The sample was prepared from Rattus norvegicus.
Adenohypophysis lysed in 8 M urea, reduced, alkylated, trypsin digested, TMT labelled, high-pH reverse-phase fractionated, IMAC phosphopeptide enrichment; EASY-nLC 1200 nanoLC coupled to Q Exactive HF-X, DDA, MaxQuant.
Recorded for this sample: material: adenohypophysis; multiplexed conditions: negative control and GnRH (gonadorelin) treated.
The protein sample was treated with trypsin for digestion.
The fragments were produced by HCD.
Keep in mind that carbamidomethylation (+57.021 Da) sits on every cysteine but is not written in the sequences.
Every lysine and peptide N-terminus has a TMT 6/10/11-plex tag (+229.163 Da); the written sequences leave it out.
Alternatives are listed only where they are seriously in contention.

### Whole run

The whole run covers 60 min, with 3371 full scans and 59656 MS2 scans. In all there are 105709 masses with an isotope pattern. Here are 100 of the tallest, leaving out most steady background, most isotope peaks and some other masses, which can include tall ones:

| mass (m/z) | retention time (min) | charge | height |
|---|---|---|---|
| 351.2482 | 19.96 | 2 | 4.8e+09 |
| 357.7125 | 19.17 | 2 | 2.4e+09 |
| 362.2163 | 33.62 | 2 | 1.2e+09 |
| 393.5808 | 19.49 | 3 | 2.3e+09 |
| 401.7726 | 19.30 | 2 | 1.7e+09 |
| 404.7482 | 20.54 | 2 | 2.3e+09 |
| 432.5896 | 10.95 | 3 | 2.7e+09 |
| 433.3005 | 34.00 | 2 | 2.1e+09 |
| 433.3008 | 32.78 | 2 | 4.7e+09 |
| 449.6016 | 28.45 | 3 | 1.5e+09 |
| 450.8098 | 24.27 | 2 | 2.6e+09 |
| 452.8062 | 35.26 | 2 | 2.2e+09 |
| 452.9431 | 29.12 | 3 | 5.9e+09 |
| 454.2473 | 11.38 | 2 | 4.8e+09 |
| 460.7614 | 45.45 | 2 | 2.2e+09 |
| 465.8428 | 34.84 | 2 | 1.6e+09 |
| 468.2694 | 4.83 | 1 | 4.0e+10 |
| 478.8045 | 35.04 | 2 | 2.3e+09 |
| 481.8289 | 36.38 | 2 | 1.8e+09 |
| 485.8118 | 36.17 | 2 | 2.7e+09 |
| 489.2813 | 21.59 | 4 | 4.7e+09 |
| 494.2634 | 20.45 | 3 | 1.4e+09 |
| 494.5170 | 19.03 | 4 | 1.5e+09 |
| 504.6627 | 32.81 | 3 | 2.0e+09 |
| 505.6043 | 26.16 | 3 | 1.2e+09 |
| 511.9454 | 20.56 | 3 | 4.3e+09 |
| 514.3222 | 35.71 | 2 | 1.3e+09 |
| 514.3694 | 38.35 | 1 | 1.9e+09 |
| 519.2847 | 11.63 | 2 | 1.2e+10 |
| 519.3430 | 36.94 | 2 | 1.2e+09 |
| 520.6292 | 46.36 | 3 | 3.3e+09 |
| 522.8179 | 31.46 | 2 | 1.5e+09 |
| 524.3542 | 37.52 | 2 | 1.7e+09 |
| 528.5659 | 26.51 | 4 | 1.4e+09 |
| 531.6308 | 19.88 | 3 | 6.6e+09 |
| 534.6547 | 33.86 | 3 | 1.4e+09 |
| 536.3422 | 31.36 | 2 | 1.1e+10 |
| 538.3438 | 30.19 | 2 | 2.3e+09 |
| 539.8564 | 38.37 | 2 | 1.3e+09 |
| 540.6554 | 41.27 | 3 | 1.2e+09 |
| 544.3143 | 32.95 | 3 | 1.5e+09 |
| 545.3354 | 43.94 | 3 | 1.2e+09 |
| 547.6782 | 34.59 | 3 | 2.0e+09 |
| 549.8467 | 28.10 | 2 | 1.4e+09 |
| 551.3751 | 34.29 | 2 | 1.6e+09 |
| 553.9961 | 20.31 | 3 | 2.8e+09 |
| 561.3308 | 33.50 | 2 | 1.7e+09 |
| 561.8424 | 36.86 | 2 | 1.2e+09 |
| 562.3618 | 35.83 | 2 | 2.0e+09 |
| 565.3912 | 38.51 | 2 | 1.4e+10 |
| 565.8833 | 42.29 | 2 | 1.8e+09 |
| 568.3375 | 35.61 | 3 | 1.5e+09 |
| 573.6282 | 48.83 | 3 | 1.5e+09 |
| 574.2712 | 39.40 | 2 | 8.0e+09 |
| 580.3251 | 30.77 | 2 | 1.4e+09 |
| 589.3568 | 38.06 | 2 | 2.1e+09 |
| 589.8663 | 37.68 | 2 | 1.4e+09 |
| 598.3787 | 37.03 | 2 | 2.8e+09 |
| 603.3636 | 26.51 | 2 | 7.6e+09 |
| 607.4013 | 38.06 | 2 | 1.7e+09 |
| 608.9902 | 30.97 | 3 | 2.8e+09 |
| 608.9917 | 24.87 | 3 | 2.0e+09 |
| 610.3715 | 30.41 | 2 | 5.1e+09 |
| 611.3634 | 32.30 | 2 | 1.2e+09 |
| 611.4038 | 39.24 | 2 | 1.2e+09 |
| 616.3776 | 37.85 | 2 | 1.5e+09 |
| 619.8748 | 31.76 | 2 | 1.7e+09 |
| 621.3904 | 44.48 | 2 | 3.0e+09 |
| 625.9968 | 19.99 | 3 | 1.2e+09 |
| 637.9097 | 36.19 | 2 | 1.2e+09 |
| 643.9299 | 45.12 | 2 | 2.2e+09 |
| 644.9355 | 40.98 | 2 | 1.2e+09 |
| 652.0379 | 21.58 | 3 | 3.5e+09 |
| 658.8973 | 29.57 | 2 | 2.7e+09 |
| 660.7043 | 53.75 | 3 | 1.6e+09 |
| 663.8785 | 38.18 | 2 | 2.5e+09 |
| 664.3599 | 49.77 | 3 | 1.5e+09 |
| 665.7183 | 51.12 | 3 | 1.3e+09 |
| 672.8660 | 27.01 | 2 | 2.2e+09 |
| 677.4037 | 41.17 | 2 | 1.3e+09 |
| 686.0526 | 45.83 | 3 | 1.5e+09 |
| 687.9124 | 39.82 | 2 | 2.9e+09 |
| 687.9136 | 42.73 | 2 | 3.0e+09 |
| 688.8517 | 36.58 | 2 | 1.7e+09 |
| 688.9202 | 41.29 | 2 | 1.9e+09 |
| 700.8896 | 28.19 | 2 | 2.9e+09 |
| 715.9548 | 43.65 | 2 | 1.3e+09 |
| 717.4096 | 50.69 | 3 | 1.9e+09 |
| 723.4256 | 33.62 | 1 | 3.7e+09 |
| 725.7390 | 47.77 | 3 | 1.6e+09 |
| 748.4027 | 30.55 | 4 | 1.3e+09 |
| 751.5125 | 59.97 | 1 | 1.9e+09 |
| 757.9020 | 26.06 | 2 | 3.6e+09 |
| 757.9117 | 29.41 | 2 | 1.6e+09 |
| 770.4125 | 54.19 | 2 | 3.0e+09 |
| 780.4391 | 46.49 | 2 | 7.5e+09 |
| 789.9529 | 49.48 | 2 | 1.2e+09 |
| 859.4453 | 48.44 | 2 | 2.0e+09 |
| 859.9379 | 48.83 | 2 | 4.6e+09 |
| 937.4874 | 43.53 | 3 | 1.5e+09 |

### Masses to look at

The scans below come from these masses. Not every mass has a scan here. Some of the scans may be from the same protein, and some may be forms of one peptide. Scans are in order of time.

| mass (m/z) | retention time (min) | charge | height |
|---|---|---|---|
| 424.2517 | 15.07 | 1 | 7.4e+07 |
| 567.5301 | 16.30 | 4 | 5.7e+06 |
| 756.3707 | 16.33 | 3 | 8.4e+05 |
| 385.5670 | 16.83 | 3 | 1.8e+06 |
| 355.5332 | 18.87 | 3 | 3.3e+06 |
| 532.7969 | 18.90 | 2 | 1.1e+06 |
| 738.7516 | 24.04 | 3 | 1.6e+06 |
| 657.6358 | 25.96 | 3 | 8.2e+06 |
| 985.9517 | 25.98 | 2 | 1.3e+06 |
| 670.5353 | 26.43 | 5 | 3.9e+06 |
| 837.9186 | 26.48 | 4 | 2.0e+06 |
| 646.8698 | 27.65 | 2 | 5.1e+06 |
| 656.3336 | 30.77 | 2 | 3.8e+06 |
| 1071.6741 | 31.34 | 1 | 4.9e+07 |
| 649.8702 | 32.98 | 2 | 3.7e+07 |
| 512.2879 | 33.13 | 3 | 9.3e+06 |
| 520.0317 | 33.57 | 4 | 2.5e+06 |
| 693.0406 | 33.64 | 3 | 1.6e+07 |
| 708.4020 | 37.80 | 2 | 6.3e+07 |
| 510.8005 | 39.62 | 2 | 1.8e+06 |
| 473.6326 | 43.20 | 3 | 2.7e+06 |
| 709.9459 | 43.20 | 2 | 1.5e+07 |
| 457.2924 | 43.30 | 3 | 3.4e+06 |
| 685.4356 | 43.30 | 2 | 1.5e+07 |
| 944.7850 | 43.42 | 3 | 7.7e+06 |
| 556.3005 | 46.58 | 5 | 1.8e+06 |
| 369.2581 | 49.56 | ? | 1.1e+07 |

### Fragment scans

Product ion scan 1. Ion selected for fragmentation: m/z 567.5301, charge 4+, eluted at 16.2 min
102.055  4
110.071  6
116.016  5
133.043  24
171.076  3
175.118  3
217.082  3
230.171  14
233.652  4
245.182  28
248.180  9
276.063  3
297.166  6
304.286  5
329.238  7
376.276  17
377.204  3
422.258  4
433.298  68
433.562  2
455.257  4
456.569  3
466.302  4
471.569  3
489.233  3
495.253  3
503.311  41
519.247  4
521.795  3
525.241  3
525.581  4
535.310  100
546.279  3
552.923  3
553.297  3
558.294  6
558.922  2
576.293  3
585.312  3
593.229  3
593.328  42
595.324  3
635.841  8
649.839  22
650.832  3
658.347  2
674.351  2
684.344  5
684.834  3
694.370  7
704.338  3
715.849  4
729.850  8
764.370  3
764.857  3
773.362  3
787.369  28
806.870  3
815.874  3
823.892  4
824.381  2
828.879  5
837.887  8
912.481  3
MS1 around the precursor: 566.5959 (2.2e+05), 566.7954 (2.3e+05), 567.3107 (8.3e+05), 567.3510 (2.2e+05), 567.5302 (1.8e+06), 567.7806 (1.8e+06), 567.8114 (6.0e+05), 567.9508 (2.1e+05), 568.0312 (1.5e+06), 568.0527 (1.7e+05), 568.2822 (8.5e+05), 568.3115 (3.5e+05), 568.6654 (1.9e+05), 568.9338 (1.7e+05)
What each peak is:
376.28  y1 +K
433.30  y2 +G
593.33  y3 +C
297.17  y3(2+)
694.37  y4 +T
329.24  b1 +V
466.30  b2 +H
233.65  b2(2+)
377.20  b5(2+) +TGE
455.26  b6(2+) +R
585.31  b8(2+) +PY
649.84  b9(2+) +E
433.56  b9(3+)
729.85  b10(2+) +C
787.37  b11(2+) +D
525.24  b11(3+)
837.89  b12(2+) +T
558.92  b12(3+)
576.29  y3-NH3
828.88  b12-H2O(2+)
217.08  internal DT
276.06  internal CD
102.06  immonium E
110.07  immonium H
133.04  immonium C(cam)
230.17  cleaved tag
Rank 1: VHTGERPYECDTCGK - secure
Protein: Zinc finger and SCAN domain containing 22 (Zscan22, D4ADL6)

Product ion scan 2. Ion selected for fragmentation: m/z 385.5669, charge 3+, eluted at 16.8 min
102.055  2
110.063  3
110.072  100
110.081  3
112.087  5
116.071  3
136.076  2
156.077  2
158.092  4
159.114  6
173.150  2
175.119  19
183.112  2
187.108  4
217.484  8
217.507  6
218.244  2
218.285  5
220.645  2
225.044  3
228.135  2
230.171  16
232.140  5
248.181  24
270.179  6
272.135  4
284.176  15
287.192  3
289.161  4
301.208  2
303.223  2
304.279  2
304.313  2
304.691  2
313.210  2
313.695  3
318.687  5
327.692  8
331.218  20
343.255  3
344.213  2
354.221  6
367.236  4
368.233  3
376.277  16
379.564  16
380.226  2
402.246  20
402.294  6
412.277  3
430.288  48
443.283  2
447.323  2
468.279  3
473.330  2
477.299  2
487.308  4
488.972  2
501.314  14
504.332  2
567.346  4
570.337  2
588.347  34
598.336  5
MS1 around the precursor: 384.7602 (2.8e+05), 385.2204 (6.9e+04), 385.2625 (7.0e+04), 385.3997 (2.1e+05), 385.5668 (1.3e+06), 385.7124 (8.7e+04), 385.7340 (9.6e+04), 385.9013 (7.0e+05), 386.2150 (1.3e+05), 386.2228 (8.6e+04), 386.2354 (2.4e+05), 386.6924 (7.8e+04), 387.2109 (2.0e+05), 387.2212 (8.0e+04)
What each peak is:
175.12  y1 +R
289.16  y2 +N
402.25  y3 +I
501.31  y4 +V
588.35  y5 +S
331.22  b1 +T
430.29  b2 +V
567.35  b3 +H
284.18  b3(2+)
327.69  b4(2+) +S
158.09  y1-NH3
272.14  y2-NH3
570.34  y5-H2O
412.28  b2-H2O
318.69  b4-H2O(2+)
303.22  a1
402.29  a2
379.56  p-H2O(3+)
159.11  internal SV-CO
187.11  internal SV
228.14  internal IN
110.07  immonium H
112.09  immonium R-NH3
230.17  cleaved tag
Rank 1: TVHSVINR - uncertain or TVHSVLNR - outside chance
Leucine and isoleucine cannot be told apart here.
Protein: Polypeptide N-acetylgalactosaminyltransferase 1 (Galnt1, Q10473) (or a close relative)

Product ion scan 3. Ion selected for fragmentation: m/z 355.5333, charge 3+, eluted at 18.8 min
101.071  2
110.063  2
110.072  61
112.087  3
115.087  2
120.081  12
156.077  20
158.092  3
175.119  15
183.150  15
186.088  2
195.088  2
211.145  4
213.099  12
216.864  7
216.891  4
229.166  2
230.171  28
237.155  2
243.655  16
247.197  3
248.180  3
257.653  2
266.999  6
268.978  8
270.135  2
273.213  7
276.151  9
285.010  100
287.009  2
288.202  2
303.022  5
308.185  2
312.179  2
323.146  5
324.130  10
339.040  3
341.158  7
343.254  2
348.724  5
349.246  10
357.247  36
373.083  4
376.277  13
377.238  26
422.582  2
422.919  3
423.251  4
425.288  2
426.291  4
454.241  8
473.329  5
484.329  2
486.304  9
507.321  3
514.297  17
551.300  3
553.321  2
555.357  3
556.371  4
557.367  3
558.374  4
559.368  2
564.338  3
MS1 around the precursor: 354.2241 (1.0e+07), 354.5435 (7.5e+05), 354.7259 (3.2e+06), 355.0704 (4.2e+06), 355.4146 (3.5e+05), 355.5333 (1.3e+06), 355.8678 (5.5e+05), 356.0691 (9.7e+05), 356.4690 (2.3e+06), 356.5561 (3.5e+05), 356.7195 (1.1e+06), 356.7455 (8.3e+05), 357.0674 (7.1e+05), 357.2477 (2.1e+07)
What each peak is:
156.08  y1 +H
213.10  y2 +G
341.16  y3 +Q
454.24  y4 +I
551.30  y5 +P
276.15  y5(2+)
377.24  b1 +F
514.30  b2 +H
257.65  b2(2+)
195.09  y2-H2O
323.15  y3-H2O
324.13  y3-NH3
349.25  a1
486.30  a2
101.07  immonium Q
110.07  immonium H
120.08  immonium F
230.17  cleaved tag
Rank 1: FHPIQGH - secure
Protein: Heterogeneous nuclear ribonucleoprotein A0 (Hnrnpa0, A0ABK0LU98)

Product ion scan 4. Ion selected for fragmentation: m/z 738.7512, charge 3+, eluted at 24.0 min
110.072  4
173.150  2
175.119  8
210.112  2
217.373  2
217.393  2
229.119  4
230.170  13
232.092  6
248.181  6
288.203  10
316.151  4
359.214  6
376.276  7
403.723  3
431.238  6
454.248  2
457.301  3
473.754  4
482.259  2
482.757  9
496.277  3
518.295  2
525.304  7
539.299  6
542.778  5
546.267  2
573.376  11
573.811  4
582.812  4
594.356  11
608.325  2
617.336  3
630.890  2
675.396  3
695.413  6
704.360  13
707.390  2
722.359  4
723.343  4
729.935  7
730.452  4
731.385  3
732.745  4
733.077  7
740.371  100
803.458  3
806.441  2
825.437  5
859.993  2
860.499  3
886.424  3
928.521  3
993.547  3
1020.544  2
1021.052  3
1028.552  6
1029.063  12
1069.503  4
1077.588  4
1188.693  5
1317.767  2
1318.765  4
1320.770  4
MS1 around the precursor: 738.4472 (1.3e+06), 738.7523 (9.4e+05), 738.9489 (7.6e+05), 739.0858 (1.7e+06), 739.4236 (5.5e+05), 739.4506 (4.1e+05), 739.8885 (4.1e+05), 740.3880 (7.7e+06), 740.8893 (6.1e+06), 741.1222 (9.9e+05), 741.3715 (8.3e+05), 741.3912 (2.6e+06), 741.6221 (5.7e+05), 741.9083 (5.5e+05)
What each peak is:
376.28  y1 +K
675.40  y4 +NNA
573.38  y6(2+) +KL
630.89  y7(2+) +D
695.41  y8(2+) +E
803.46  y10(2+) +TD
859.99  y11(2+) +L
928.52  y12(2+) +H
359.21  b1 +E
496.28  b2 +H
825.44  b5 +LTD
1069.50  b7 +ED
732.75  p-H2O(3+)
733.08  p-NH3(3+)
110.07  immonium H
230.17  cleaved tag
860.50  y11(2+) isotope
Rank 1: EHLTDEDKLNNAK - secure
Protein: Plastin 1 (Pls1, A0A0G2QC04)

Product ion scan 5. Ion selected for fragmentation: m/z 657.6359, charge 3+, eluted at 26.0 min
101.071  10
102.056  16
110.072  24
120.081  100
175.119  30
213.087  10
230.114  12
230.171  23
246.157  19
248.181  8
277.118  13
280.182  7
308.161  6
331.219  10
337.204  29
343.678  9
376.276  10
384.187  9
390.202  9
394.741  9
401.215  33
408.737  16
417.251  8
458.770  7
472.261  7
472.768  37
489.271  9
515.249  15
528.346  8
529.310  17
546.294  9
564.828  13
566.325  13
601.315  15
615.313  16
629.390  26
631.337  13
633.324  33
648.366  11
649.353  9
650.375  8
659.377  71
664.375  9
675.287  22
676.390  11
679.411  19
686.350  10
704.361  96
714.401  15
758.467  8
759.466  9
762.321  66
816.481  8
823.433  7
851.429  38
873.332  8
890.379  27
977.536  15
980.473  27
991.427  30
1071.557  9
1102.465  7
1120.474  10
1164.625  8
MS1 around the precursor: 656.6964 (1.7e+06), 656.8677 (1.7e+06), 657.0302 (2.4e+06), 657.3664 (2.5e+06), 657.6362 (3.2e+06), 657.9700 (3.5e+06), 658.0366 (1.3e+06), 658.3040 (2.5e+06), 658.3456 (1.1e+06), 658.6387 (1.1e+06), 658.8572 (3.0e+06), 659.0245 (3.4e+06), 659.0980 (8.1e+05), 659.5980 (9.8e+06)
What each peak is:
175.12  y1 +R
401.22  y3 +PE
675.29  y5 +CN
762.32  y6 +S
890.38  y7 +Q
991.43  y8 +T
1120.47  y9 +E
390.20  b1 +C
489.27  b2 +V
546.29  b3 +G
633.32  b4 +S
704.36  b5 +A
851.43  b6 +F
980.47  b7 +E
384.19  y3-NH3
1102.47  y9-H2O
615.31  b4-H2O
686.35  b5-H2O
823.43  a6
230.11  internal TQ
277.12  internal FE
101.07  immonium Q
102.06  immonium E
120.08  immonium F
230.17  cleaved tag
Rank 1: CVGSAFETQSCNPER - secure
Protein: Complement component C7 (C7, A0ABK0M8W6)

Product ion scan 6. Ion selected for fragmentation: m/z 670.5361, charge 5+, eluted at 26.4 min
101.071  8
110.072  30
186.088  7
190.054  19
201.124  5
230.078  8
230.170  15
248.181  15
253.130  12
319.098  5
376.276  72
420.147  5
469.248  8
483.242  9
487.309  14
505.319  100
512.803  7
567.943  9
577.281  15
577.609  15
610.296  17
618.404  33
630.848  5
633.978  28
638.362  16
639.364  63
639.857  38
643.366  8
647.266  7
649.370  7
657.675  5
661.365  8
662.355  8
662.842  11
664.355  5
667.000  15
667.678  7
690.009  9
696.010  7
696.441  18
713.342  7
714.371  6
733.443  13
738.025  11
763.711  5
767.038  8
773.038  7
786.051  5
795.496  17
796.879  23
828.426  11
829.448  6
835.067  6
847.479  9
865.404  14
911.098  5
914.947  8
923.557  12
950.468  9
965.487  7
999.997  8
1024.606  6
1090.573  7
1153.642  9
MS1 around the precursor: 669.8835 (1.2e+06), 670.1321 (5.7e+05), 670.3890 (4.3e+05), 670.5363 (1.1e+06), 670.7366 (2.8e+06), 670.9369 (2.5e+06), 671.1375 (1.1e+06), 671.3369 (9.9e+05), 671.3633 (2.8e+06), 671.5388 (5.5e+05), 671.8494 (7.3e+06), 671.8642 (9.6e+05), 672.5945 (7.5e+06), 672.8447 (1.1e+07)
What each peak is:
376.28  y1 +K
505.32  y2 +E
618.40  y3 +L
733.44  y4 +D
847.48  y5 +N
714.37  b4
828.43  b5 +N
965.49  b6 +H
483.24  b6(2+)
796.88  b11(2+)
865.40  b12(2+) +H
577.28  b12(3+)
914.95  b13(2+) +V
610.30  b13(3+)
950.47  b14(2+) +A
633.98  b14(3+)
1000.00  b15(2+) +V
667.00  b15(3+)
696.01  b16(3+) +S
773.04  b19(3+) +SGS
911.10  b23(3+)
487.31  y2-H2O
829.45  y5-H2O
186.09  internal GQ
230.08  internal ND
101.07  immonium Q
110.07  immonium H
230.17  cleaved tag
Rank 1: HFAENHPECLQHVAVSSGSGQNDLEK - secure
Protein: GMP reductase 1 (Gmpr, Q9Z244)

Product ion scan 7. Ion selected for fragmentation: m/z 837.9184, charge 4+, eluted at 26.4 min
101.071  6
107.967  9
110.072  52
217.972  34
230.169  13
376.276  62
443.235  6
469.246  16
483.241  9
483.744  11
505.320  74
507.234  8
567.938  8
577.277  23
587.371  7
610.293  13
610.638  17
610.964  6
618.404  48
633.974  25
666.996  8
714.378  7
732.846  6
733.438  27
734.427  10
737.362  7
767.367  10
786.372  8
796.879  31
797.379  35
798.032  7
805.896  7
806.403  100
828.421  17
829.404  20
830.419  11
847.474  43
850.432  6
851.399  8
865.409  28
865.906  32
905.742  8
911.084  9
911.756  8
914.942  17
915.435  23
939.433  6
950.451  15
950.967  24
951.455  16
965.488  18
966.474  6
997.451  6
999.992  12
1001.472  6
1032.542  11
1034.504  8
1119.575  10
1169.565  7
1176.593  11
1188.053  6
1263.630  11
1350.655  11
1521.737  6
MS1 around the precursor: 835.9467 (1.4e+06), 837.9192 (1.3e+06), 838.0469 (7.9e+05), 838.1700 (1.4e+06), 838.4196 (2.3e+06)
The same neutral mass as scan 6, at another charge and at about the same time. The peaks in common include scan 6's b15(2+), b15(3+), b23(3+), y1, y2, y3, y4 and y5.
What each peak is:
376.28  y1 +K
505.32  y2 +E
618.40  y3 +L
733.44  y4 +D
847.47  y5 +N
1032.54  y7 +GQ
1119.58  y8 +S
1176.59  y9 +G
1263.63  y10 +S
1350.66  y11 +S
714.38  b4
828.42  b5 +N
965.49  b6 +H
483.24  b6(2+)
732.85  b10(2+)
796.88  b11(2+) +Q
865.41  b12(2+) +H
577.28  b12(3+)
914.94  b13(2+) +V
610.29  b13(3+)
950.45  b14(2+) +A
633.97  b14(3+)
999.99  b15(2+) +V
667.00  b15(3+)
911.08  b23(3+)
1034.50  b16-H2O(2+)
101.07  immonium Q
110.07  immonium H
230.17  cleaved tag
797.38  b11(2+) isotope
865.91  b12(2+) isotope
915.44  b13(2+) isotope
Rank 1: HFAENHPECLQHVAVSSGSGQNDLEK - secure
Protein: GMP reductase 1 (Gmpr, Q9Z244)

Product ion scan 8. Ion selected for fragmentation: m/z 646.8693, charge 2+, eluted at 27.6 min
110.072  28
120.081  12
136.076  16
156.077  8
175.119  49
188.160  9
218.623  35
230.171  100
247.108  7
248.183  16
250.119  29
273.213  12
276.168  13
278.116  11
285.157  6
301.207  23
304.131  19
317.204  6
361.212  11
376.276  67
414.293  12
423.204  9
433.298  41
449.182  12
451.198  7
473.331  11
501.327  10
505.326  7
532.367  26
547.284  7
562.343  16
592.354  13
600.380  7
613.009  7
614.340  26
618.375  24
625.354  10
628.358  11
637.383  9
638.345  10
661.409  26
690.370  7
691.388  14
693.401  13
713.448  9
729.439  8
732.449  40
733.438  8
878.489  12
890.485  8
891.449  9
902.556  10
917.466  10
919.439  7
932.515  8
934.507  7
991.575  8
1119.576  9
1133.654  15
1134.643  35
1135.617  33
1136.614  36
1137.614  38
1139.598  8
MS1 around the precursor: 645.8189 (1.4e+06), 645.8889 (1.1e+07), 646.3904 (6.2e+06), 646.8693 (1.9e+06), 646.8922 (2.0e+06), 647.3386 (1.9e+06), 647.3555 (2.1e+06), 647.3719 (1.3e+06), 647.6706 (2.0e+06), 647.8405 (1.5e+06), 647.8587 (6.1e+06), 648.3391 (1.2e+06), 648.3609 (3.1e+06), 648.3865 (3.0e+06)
What each peak is:
376.28  y1 +K
562.34  y3 +AD
691.39  y4 +E
361.21  b1 +M
917.47  b6
230.17  cleaved tag
Rank 1: MLQEADK - uncertain
Protein: Plastin 1 (Pls1, A0A0G2QC04), if the peptide is right

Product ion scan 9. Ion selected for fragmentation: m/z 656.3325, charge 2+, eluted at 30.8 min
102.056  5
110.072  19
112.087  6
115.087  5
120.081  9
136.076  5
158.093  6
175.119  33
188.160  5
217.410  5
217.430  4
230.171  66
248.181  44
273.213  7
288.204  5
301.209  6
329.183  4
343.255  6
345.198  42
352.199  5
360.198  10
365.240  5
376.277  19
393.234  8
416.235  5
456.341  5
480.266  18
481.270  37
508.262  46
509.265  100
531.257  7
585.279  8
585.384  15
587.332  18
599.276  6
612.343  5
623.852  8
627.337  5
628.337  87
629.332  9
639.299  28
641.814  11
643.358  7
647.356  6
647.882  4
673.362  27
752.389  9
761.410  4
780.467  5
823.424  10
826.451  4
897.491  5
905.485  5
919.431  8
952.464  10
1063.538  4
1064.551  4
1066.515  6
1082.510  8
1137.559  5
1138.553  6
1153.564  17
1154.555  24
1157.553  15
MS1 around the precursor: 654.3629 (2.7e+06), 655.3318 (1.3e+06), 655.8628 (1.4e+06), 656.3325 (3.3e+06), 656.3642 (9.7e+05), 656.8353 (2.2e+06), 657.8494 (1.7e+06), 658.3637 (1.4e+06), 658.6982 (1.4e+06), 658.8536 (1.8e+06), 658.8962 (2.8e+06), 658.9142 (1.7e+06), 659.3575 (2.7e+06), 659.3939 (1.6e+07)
What each peak is:
175.12  y1 +R
360.20  y3 +NA
673.36  y6 +LAE
919.43  y8 +MD
393.23  b1 +Y
639.30  b3 +MD
752.39  b4 +L
823.42  b5 +A
952.46  b6 +E
1066.52  b7 +N
1137.56  b8 +A
158.09  y1-NH3
365.24  a1
102.06  immonium E
112.09  immonium R-NH3
136.08  immonium Y
230.17  cleaved tag
1138.55  b8 isotope
Rank 1: YMDLAENAR - secure
Protein: Cytospin-A (Specc1l, Q2KN99)

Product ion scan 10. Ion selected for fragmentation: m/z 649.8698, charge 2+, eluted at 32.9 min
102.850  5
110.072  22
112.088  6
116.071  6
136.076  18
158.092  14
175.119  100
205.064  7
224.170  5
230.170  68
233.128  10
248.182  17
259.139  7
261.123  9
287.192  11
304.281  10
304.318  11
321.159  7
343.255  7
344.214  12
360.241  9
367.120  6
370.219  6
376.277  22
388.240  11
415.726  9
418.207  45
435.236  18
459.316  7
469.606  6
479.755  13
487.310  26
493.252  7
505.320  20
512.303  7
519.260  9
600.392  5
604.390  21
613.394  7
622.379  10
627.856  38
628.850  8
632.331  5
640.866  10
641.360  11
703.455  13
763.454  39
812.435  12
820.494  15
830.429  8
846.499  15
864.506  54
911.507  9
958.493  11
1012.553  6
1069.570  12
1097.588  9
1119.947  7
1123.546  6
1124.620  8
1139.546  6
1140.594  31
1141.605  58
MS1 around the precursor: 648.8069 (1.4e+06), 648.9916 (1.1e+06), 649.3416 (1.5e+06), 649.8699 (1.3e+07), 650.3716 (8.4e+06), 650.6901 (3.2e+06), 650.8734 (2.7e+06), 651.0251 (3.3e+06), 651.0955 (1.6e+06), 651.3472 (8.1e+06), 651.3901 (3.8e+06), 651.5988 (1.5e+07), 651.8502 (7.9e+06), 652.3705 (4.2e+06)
What each peak is:
175.12  y1 +R
435.24  y3 +PY
812.44  y6 +YLT
911.51  y7 +V
1012.55  y8 +T
287.19  b1 +G
388.24  b2 +T
487.31  b3 +V
763.45  b5 +YL
864.51  b6 +T
1124.62  b8 +PY
158.09  y1-NH3
321.16  y2-NH3
418.21  y3-NH3
519.26  y4-NH3
846.50  b6-H2O
360.24  a2
459.32  a3
640.87  p-H2O(2+)
641.36  p-NH3(2+)
233.13  internal PY-CO
261.12  internal PY
112.09  immonium R-NH3
136.08  immonium Y
230.17  cleaved tag
Rank 1: GTVYLTPYR - secure
Protein: WW domain-binding protein 2 (Wbp2, Q8R478)

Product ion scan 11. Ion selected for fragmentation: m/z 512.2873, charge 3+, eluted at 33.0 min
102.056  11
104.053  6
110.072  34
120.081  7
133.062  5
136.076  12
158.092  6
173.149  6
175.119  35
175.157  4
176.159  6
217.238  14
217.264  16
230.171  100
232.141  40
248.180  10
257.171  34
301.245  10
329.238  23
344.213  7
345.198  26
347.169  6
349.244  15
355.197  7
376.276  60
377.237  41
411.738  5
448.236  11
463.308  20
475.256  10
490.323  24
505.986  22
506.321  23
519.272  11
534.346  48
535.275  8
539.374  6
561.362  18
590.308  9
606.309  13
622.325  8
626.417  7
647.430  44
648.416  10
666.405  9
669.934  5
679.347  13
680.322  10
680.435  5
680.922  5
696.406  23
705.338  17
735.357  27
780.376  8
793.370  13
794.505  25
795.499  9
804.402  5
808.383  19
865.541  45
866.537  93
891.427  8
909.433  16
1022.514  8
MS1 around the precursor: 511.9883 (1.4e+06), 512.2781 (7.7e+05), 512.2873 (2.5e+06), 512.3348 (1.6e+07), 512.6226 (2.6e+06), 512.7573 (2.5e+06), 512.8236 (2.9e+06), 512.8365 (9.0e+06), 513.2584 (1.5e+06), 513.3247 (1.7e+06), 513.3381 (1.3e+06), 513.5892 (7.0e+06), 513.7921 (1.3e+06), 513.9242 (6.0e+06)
What each peak is:
376.28  y1 +K
257.17  y2(2+) +H
626.42  y3 +L
344.21  b1 +N
475.26  b2 +M
622.33  b3 +F
679.35  b4 +G
808.38  b5 +E
909.43  b6 +T
1022.51  b7 +L
891.43  b6-H2O
102.06  immonium E
104.05  immonium M
110.07  immonium H
120.08  immonium F
230.17  cleaved tag
Rank 1: NMFGETLHK - secure
Protein: Neurofibromin (Nf1, P97526)

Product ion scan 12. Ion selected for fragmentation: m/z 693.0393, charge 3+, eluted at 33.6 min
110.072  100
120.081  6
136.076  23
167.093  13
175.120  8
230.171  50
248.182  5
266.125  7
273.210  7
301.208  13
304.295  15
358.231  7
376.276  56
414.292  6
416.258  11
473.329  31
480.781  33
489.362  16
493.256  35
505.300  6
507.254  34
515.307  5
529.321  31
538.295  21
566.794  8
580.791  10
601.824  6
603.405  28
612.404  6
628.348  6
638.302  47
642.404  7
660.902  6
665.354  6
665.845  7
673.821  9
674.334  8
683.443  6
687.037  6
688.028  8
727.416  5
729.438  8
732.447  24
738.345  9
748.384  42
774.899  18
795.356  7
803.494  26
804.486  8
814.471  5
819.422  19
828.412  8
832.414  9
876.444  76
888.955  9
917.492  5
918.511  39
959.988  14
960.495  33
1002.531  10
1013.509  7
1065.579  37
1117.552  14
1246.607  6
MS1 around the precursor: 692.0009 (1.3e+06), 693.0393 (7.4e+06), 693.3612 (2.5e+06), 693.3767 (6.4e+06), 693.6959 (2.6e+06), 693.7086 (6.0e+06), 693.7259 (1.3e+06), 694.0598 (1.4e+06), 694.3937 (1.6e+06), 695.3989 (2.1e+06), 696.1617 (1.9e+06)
What each peak is:
376.28  y1 +K
473.33  y2 +P
416.26  y5(2+) +MAR
480.78  y6(2+) +E
538.30  y7(2+) +D
774.90  y12(2+)
832.41  y13(2+) +D
888.96  y14(2+) +L
301.21  b1 +A
414.29  b2 +L
529.32  b3 +D
642.40  b4 +I
729.44  b5 +S
1002.53  b8 +ASD
1117.55  b9 +D
1246.61  b10 +E
612.40  y3-NH3
683.44  y4-NH3
273.21  a1
687.04  p-H2O(3+)
230.17  cleaved tag
Rank 1: ALDISASDDEMARPK - secure
Protein: Acylamino-acid-releasing enzyme (Apeh, P13676)
Likely interfering peptide: QFQDAGHFDAENIK [z=3] - y2 489.36, b2 505.30, y3 603.41, y4 732.45, b4 748.38, b5 819.42, b6 876.44, y6 918.51, b7 1013.51, y7 1065.58

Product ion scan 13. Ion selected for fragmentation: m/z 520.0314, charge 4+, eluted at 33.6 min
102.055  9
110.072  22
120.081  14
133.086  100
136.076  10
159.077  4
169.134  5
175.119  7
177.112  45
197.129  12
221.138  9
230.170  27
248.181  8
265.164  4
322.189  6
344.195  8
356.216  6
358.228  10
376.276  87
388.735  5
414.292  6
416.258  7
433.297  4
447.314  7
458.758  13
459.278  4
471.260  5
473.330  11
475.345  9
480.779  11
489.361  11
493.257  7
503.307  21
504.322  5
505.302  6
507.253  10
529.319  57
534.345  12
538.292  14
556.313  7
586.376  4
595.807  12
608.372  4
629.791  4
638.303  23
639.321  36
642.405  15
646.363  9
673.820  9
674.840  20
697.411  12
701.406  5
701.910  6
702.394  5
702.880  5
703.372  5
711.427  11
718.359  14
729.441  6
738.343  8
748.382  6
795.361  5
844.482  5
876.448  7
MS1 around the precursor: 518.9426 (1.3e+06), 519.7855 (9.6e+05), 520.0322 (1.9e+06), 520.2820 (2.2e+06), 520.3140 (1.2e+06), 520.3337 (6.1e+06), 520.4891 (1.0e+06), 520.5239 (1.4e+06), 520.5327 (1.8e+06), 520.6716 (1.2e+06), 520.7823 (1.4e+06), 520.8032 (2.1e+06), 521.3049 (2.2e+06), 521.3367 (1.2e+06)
The same neutral mass as scan 12, at another charge and at about the same time. The peaks in common include that scan's b3, b4, b5, y1, y2, y5(2+), y6(2+) and y7(2+).
What each peak is:
376.28  y1 +K
473.33  y2 +P
416.26  y5(2+) +MAR
480.78  y6(2+) +E
538.29  y7(2+) +D
595.81  y8(2+) +D
639.32  y9(2+) +S
674.84  y10(2+) +A
718.36  y11(2+) +S
414.29  b2 +AL
529.32  b3 +D
642.41  b4 +I
729.44  b5 +S
711.43  b5-H2O
102.06  immonium E
230.17  cleaved tag
Rank 1: ALDISASDDEMARPK - secure
Protein: Acylamino-acid-releasing enzyme (Apeh, P13676)

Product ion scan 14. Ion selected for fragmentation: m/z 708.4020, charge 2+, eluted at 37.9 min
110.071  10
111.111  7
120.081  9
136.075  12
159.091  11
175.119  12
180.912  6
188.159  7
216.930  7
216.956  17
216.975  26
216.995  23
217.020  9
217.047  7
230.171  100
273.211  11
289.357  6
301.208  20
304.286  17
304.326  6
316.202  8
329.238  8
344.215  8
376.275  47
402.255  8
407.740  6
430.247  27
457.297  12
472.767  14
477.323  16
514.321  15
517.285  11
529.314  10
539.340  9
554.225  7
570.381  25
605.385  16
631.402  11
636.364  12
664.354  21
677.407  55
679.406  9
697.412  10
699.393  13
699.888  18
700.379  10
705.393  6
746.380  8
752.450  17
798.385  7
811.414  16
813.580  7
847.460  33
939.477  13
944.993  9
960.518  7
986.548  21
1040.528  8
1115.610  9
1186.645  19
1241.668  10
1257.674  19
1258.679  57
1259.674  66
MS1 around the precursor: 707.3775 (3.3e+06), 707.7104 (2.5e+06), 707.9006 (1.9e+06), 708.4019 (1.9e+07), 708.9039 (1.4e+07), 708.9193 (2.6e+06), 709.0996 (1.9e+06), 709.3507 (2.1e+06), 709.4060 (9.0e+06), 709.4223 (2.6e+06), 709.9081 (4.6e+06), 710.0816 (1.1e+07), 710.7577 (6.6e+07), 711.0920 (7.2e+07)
What each peak is:
376.28  y1 +K
477.32  y2 +T
605.39  y3 +Q
752.45  y4 +F
986.55  y6 +SF
1115.61  y7 +E
301.21  b1 +A
430.25  b2 +E
517.29  b3 +S
664.35  b4 +F
811.41  b5 +F
939.48  b6 +Q
1040.53  b7 +T
273.21  a1
402.26  a2
699.39  p-H2O(2+)
699.89  p-NH3(2+)
120.08  immonium F
230.17  cleaved tag
Rank 1: AESFFQTK - secure
Protein: Acylamino-acid-releasing enzyme (Apeh, P13676)

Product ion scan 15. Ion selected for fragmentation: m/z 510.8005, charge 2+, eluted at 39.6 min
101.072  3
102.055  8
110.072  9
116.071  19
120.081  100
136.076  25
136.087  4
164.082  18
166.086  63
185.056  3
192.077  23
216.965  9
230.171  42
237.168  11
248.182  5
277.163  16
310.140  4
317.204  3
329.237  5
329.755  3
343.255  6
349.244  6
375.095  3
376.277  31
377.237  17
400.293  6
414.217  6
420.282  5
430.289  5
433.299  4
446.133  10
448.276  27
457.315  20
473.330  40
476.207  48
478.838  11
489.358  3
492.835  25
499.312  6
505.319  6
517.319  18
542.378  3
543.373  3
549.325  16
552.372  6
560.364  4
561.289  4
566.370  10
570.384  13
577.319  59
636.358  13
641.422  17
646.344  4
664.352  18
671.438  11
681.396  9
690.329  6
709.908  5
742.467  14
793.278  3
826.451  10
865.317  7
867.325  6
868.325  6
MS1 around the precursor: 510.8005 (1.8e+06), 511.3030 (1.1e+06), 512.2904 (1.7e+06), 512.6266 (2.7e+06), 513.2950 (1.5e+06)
What each peak is: none made
Rank 1: none found

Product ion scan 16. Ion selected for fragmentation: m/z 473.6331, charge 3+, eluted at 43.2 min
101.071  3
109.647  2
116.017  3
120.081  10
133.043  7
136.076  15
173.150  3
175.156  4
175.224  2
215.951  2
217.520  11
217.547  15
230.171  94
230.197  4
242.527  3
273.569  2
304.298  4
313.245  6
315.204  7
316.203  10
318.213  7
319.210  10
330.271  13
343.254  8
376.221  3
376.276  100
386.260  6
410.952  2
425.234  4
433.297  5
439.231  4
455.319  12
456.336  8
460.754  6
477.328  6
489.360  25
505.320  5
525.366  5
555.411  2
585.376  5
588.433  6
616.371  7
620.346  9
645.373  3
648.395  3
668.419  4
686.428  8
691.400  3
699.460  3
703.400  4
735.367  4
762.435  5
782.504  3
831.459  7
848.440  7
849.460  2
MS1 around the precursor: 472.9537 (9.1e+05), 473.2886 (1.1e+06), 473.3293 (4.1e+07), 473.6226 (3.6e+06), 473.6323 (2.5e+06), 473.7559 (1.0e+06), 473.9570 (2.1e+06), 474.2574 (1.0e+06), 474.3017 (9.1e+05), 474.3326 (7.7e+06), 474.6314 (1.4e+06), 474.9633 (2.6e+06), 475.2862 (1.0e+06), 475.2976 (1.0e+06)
What each peak is:
376.28  y1 +K
489.36  y2 +L
588.43  y3 +V
343.25  b1 +L
456.34  b2 +L
616.37  b3 +C
703.40  b4 +S
831.46  b5 +Q
699.46  y4-NH3
101.07  immonium Q
133.04  immonium C(cam)
230.17  cleaved tag
Rank 1: LLCSQVLK - secure
Protein: COMM domain containing 4 (Commd4, A0A8I5ZSV2)

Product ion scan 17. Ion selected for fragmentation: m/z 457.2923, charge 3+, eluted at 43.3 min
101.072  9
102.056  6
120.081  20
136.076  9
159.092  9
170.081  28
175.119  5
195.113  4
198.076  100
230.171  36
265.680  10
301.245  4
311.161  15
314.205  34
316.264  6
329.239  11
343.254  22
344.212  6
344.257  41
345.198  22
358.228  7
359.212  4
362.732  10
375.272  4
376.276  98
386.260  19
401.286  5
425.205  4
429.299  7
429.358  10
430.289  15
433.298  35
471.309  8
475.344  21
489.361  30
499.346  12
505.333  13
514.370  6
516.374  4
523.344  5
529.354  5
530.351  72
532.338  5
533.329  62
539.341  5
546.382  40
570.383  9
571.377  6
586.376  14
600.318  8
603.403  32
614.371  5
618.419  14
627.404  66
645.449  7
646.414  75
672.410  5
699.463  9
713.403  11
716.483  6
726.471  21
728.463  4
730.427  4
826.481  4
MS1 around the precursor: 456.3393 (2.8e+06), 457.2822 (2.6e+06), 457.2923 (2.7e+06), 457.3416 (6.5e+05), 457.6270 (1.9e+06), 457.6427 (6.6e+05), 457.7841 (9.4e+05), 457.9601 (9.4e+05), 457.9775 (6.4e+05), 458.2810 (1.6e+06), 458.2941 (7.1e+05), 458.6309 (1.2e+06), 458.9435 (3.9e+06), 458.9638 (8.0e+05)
What each peak is:
376.28  y1 +K
433.30  y2 +G
530.35  y3 +P
265.68  y3(2+)
627.40  y4 +P
314.21  y4(2+)
362.73  y5(2+) +P
329.24  b1 +V
386.26  b2 +G
533.33  b3 +F
646.41  b4 +L
301.25  a1
505.33  a3
618.42  a4
195.11  internal PP
120.08  immonium F
230.17  cleaved tag
Rank 1: VGFLPPPGK - secure
Protein: Acylamino-acid-releasing enzyme (Apeh, P13676)

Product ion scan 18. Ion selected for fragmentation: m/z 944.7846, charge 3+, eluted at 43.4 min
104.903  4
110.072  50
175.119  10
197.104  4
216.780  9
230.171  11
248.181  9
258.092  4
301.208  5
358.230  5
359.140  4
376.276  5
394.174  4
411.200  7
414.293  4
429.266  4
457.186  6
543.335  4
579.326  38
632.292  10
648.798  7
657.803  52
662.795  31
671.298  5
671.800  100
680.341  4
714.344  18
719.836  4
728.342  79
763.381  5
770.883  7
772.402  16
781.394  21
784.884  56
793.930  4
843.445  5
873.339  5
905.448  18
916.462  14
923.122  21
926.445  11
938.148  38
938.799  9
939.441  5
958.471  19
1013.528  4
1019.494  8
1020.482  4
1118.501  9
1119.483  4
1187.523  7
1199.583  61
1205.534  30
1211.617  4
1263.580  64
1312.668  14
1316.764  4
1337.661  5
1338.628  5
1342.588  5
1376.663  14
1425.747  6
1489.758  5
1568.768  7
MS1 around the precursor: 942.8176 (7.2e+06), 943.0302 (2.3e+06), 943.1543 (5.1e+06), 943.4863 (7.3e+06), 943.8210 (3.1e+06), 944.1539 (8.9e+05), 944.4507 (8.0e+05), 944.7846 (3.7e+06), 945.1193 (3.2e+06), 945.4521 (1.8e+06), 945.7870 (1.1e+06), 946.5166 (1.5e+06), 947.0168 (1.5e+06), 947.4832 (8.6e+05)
What each peak is:
175.12  y1 +R
579.33  y5
905.45  y8 +PND
1019.49  y9 +N
1263.58  y11 +PM(ox)
632.29  y11(2+)
1376.66  y12 +L
1489.76  y13 +L
301.21  b1 +A
414.29  b2 +L
543.34  b3 +E
772.40  b5 +ND
843.45  b6 +A
958.47  b7 +D
1118.50  b8 +C
1205.53  b9 +S
1342.59  b10 +H
671.80  b10(2+)
728.34  b11(2+) +L
1568.77  b12 +L
784.88  b12(2+)
1199.58  y11-CH4SO
1312.67  y12-CH4SO
1425.75  y13-CH4SO
1187.52  b9-H2O
662.80  b10-H2O(2+)
719.84  b11-NH3(2+)
923.12  p-CH4SO(3+)
359.14  internal PM(ox)N
110.07  immonium H
230.17  cleaved tag
Rank 1: ALENDADCSHLLPM(ox)NPNDGSLFR isolated at M+1 - probable or ALENDADCSHLLP(ox)MNPNDGSLFR isolated at M+1 - outside chance
The fragments leave the site open.
Protein: Plastin 1 (Pls1, A0A0G2QC04)

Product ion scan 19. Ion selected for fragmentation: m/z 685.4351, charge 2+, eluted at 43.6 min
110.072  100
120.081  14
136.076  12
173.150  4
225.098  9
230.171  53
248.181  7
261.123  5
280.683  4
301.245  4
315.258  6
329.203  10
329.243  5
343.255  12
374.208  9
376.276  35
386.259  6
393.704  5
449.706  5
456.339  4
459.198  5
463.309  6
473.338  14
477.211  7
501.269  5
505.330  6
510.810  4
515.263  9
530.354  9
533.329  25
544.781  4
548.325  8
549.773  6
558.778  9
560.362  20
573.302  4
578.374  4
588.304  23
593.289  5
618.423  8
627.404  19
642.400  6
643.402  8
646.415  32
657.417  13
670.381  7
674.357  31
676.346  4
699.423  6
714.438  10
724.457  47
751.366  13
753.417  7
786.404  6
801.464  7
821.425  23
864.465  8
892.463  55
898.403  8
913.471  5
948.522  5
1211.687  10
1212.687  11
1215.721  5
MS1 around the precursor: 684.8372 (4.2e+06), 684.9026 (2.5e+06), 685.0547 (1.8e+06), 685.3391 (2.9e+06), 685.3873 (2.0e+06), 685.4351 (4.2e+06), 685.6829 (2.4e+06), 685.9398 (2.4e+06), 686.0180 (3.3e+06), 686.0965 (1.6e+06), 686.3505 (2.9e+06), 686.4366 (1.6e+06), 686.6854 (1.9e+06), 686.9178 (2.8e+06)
Same neutral mass as scan 17, in a different charge state and at about the same time. Shared peaks include scan 17's b1, b2, b3, b4, y1, y3 and y4.
What each peak is:
376.28  y1 +K
530.35  y3 +PG
627.40  y4 +P
724.46  y5 +P
329.24  b1 +V
386.26  b2 +G
533.33  b3 +F
646.42  b4 +L
301.25  a1
505.33  a3
618.42  a4
120.08  immonium F
230.17  cleaved tag
Rank 1: VGFLPPPGK - secure
Protein: Acylamino-acid-releasing enzyme (Apeh, P13676)

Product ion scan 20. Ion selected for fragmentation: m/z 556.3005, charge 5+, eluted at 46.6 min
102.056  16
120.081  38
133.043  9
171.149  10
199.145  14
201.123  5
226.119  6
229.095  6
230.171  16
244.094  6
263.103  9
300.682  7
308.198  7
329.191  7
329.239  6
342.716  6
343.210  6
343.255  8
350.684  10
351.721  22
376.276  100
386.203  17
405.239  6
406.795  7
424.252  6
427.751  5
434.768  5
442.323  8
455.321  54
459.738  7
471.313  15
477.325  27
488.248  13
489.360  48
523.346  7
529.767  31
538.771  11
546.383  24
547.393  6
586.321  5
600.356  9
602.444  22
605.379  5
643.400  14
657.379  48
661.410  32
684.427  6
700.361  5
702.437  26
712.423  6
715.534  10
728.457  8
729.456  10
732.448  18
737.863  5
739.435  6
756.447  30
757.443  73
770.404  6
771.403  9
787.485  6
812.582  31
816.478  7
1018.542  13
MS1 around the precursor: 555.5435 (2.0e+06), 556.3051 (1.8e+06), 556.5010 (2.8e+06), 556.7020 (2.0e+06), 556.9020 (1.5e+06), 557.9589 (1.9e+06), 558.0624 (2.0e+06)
What each peak is:
376.28  y1 +K
477.33  y2 +T
605.38  y3 +Q
702.44  y4 +P
351.72  y4(2+)
816.48  y5 +N
424.25  b2 +GH
700.36  b4 +FE
350.68  b4(2+)
771.40  b5 +A
386.20  b5(2+)
459.74  b6(2+) +F
488.25  b7(2+) +G
538.77  b8(2+) +T
684.43  y4-H2O
342.72  y4-H2O(2+)
343.21  y4-NH3(2+)
529.77  b8-H2O(2+)
102.06  immonium E
120.08  immonium F
133.04  immonium C(cam)
230.17  cleaved tag
Rank 1: GHFEAFGTLTDCVVVVNPQTK - secure
Protein: Heterogeneous nuclear ribonucleoprotein A0 (Hnrnpa0, A0ABK0LU98)

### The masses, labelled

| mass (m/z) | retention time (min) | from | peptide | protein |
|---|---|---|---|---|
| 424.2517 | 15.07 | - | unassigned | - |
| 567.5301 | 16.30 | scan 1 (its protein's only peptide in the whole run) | VHTGERPYECDTCGK | Zscan22 (rests on one peptide) |
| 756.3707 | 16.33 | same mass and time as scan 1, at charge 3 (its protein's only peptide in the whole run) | VHTGERPYECDTCGK | Zscan22 (rests on one peptide) |
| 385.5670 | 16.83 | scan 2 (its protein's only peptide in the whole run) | TVHSVINR (I or L uncertain) | Galnt1 (or a close relative) (rests on one peptide) |
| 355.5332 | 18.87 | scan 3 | FHPIQGH | Hnrnpa0 |
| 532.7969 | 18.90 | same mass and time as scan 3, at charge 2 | FHPIQGH | Hnrnpa0 |
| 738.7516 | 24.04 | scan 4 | EHLTDEDKLNNAK | Pls1 |
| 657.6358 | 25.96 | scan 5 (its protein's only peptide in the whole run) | CVGSAFETQSCNPER | Complement component C7 (A0ABK0M8W6) (rests on one peptide) |
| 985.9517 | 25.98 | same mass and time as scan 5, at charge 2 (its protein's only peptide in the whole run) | CVGSAFETQSCNPER | Complement component C7 (A0ABK0M8W6) (rests on one peptide) |
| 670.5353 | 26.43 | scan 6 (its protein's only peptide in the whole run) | HFAENHPECLQHVAVSSGSGQNDLEK | Gmpr (rests on one peptide) |
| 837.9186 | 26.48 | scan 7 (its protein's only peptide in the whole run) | HFAENHPECLQHVAVSSGSGQNDLEK | Gmpr (rests on one peptide) |
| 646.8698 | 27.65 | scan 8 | MLQEADK (only a guess) | Pls1, if the peptide is right |
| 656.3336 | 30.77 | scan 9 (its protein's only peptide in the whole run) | YMDLAENAR | Specc1l (rests on one peptide) |
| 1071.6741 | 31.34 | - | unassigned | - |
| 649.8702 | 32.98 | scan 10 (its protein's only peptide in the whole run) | GTVYLTPYR | Wbp2 (rests on one peptide) |
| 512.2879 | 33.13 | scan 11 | NMFGETLHK | Nf1 |
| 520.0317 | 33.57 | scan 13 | ALDISASDDEMARPK | Apeh |
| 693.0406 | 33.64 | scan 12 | ALDISASDDEMARPK | Apeh |
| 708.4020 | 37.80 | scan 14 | AESFFQTK | Apeh |
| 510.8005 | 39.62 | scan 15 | unassigned | - |
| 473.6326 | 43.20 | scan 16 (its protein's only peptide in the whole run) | LLCSQVLK | Commd4 (rests on one peptide) |
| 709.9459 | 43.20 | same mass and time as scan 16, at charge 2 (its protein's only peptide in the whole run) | LLCSQVLK | Commd4 (rests on one peptide) |
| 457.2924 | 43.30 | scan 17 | VGFLPPPGK | Apeh |
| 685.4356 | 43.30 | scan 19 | VGFLPPPGK | Apeh |
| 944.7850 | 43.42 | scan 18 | ALENDADCSHLLPM(ox)NPNDGSLFR isolated at M+1 (site uncertain) | Pls1 |
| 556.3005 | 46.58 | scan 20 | GHFEAFGTLTDCVVVVNPQTK | Hnrnpa0 |
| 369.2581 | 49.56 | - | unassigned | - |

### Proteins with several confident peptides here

- Scans 3 and 20: 2 peptides of Heterogeneous nuclear ribonucleoprotein A0 (Hnrnpa0, A0ABK0LU98). These scans cover residues 25-45 and 160-166 of its 307 residues.
- Scans 4 and 18: 2 peptides of Plastin 1 (Pls1, A0A0G2QC04). These scans cover residues 135-157 and 581-593 of its 637 residues. Scan 8 may belong here too.
- Scans 12, 13, 14, 17 and 19: 3 peptides of Acylamino-acid-releasing enzyme (Apeh, P13676). These scans cover residues 173-195 and 435-443 of its 732 residues.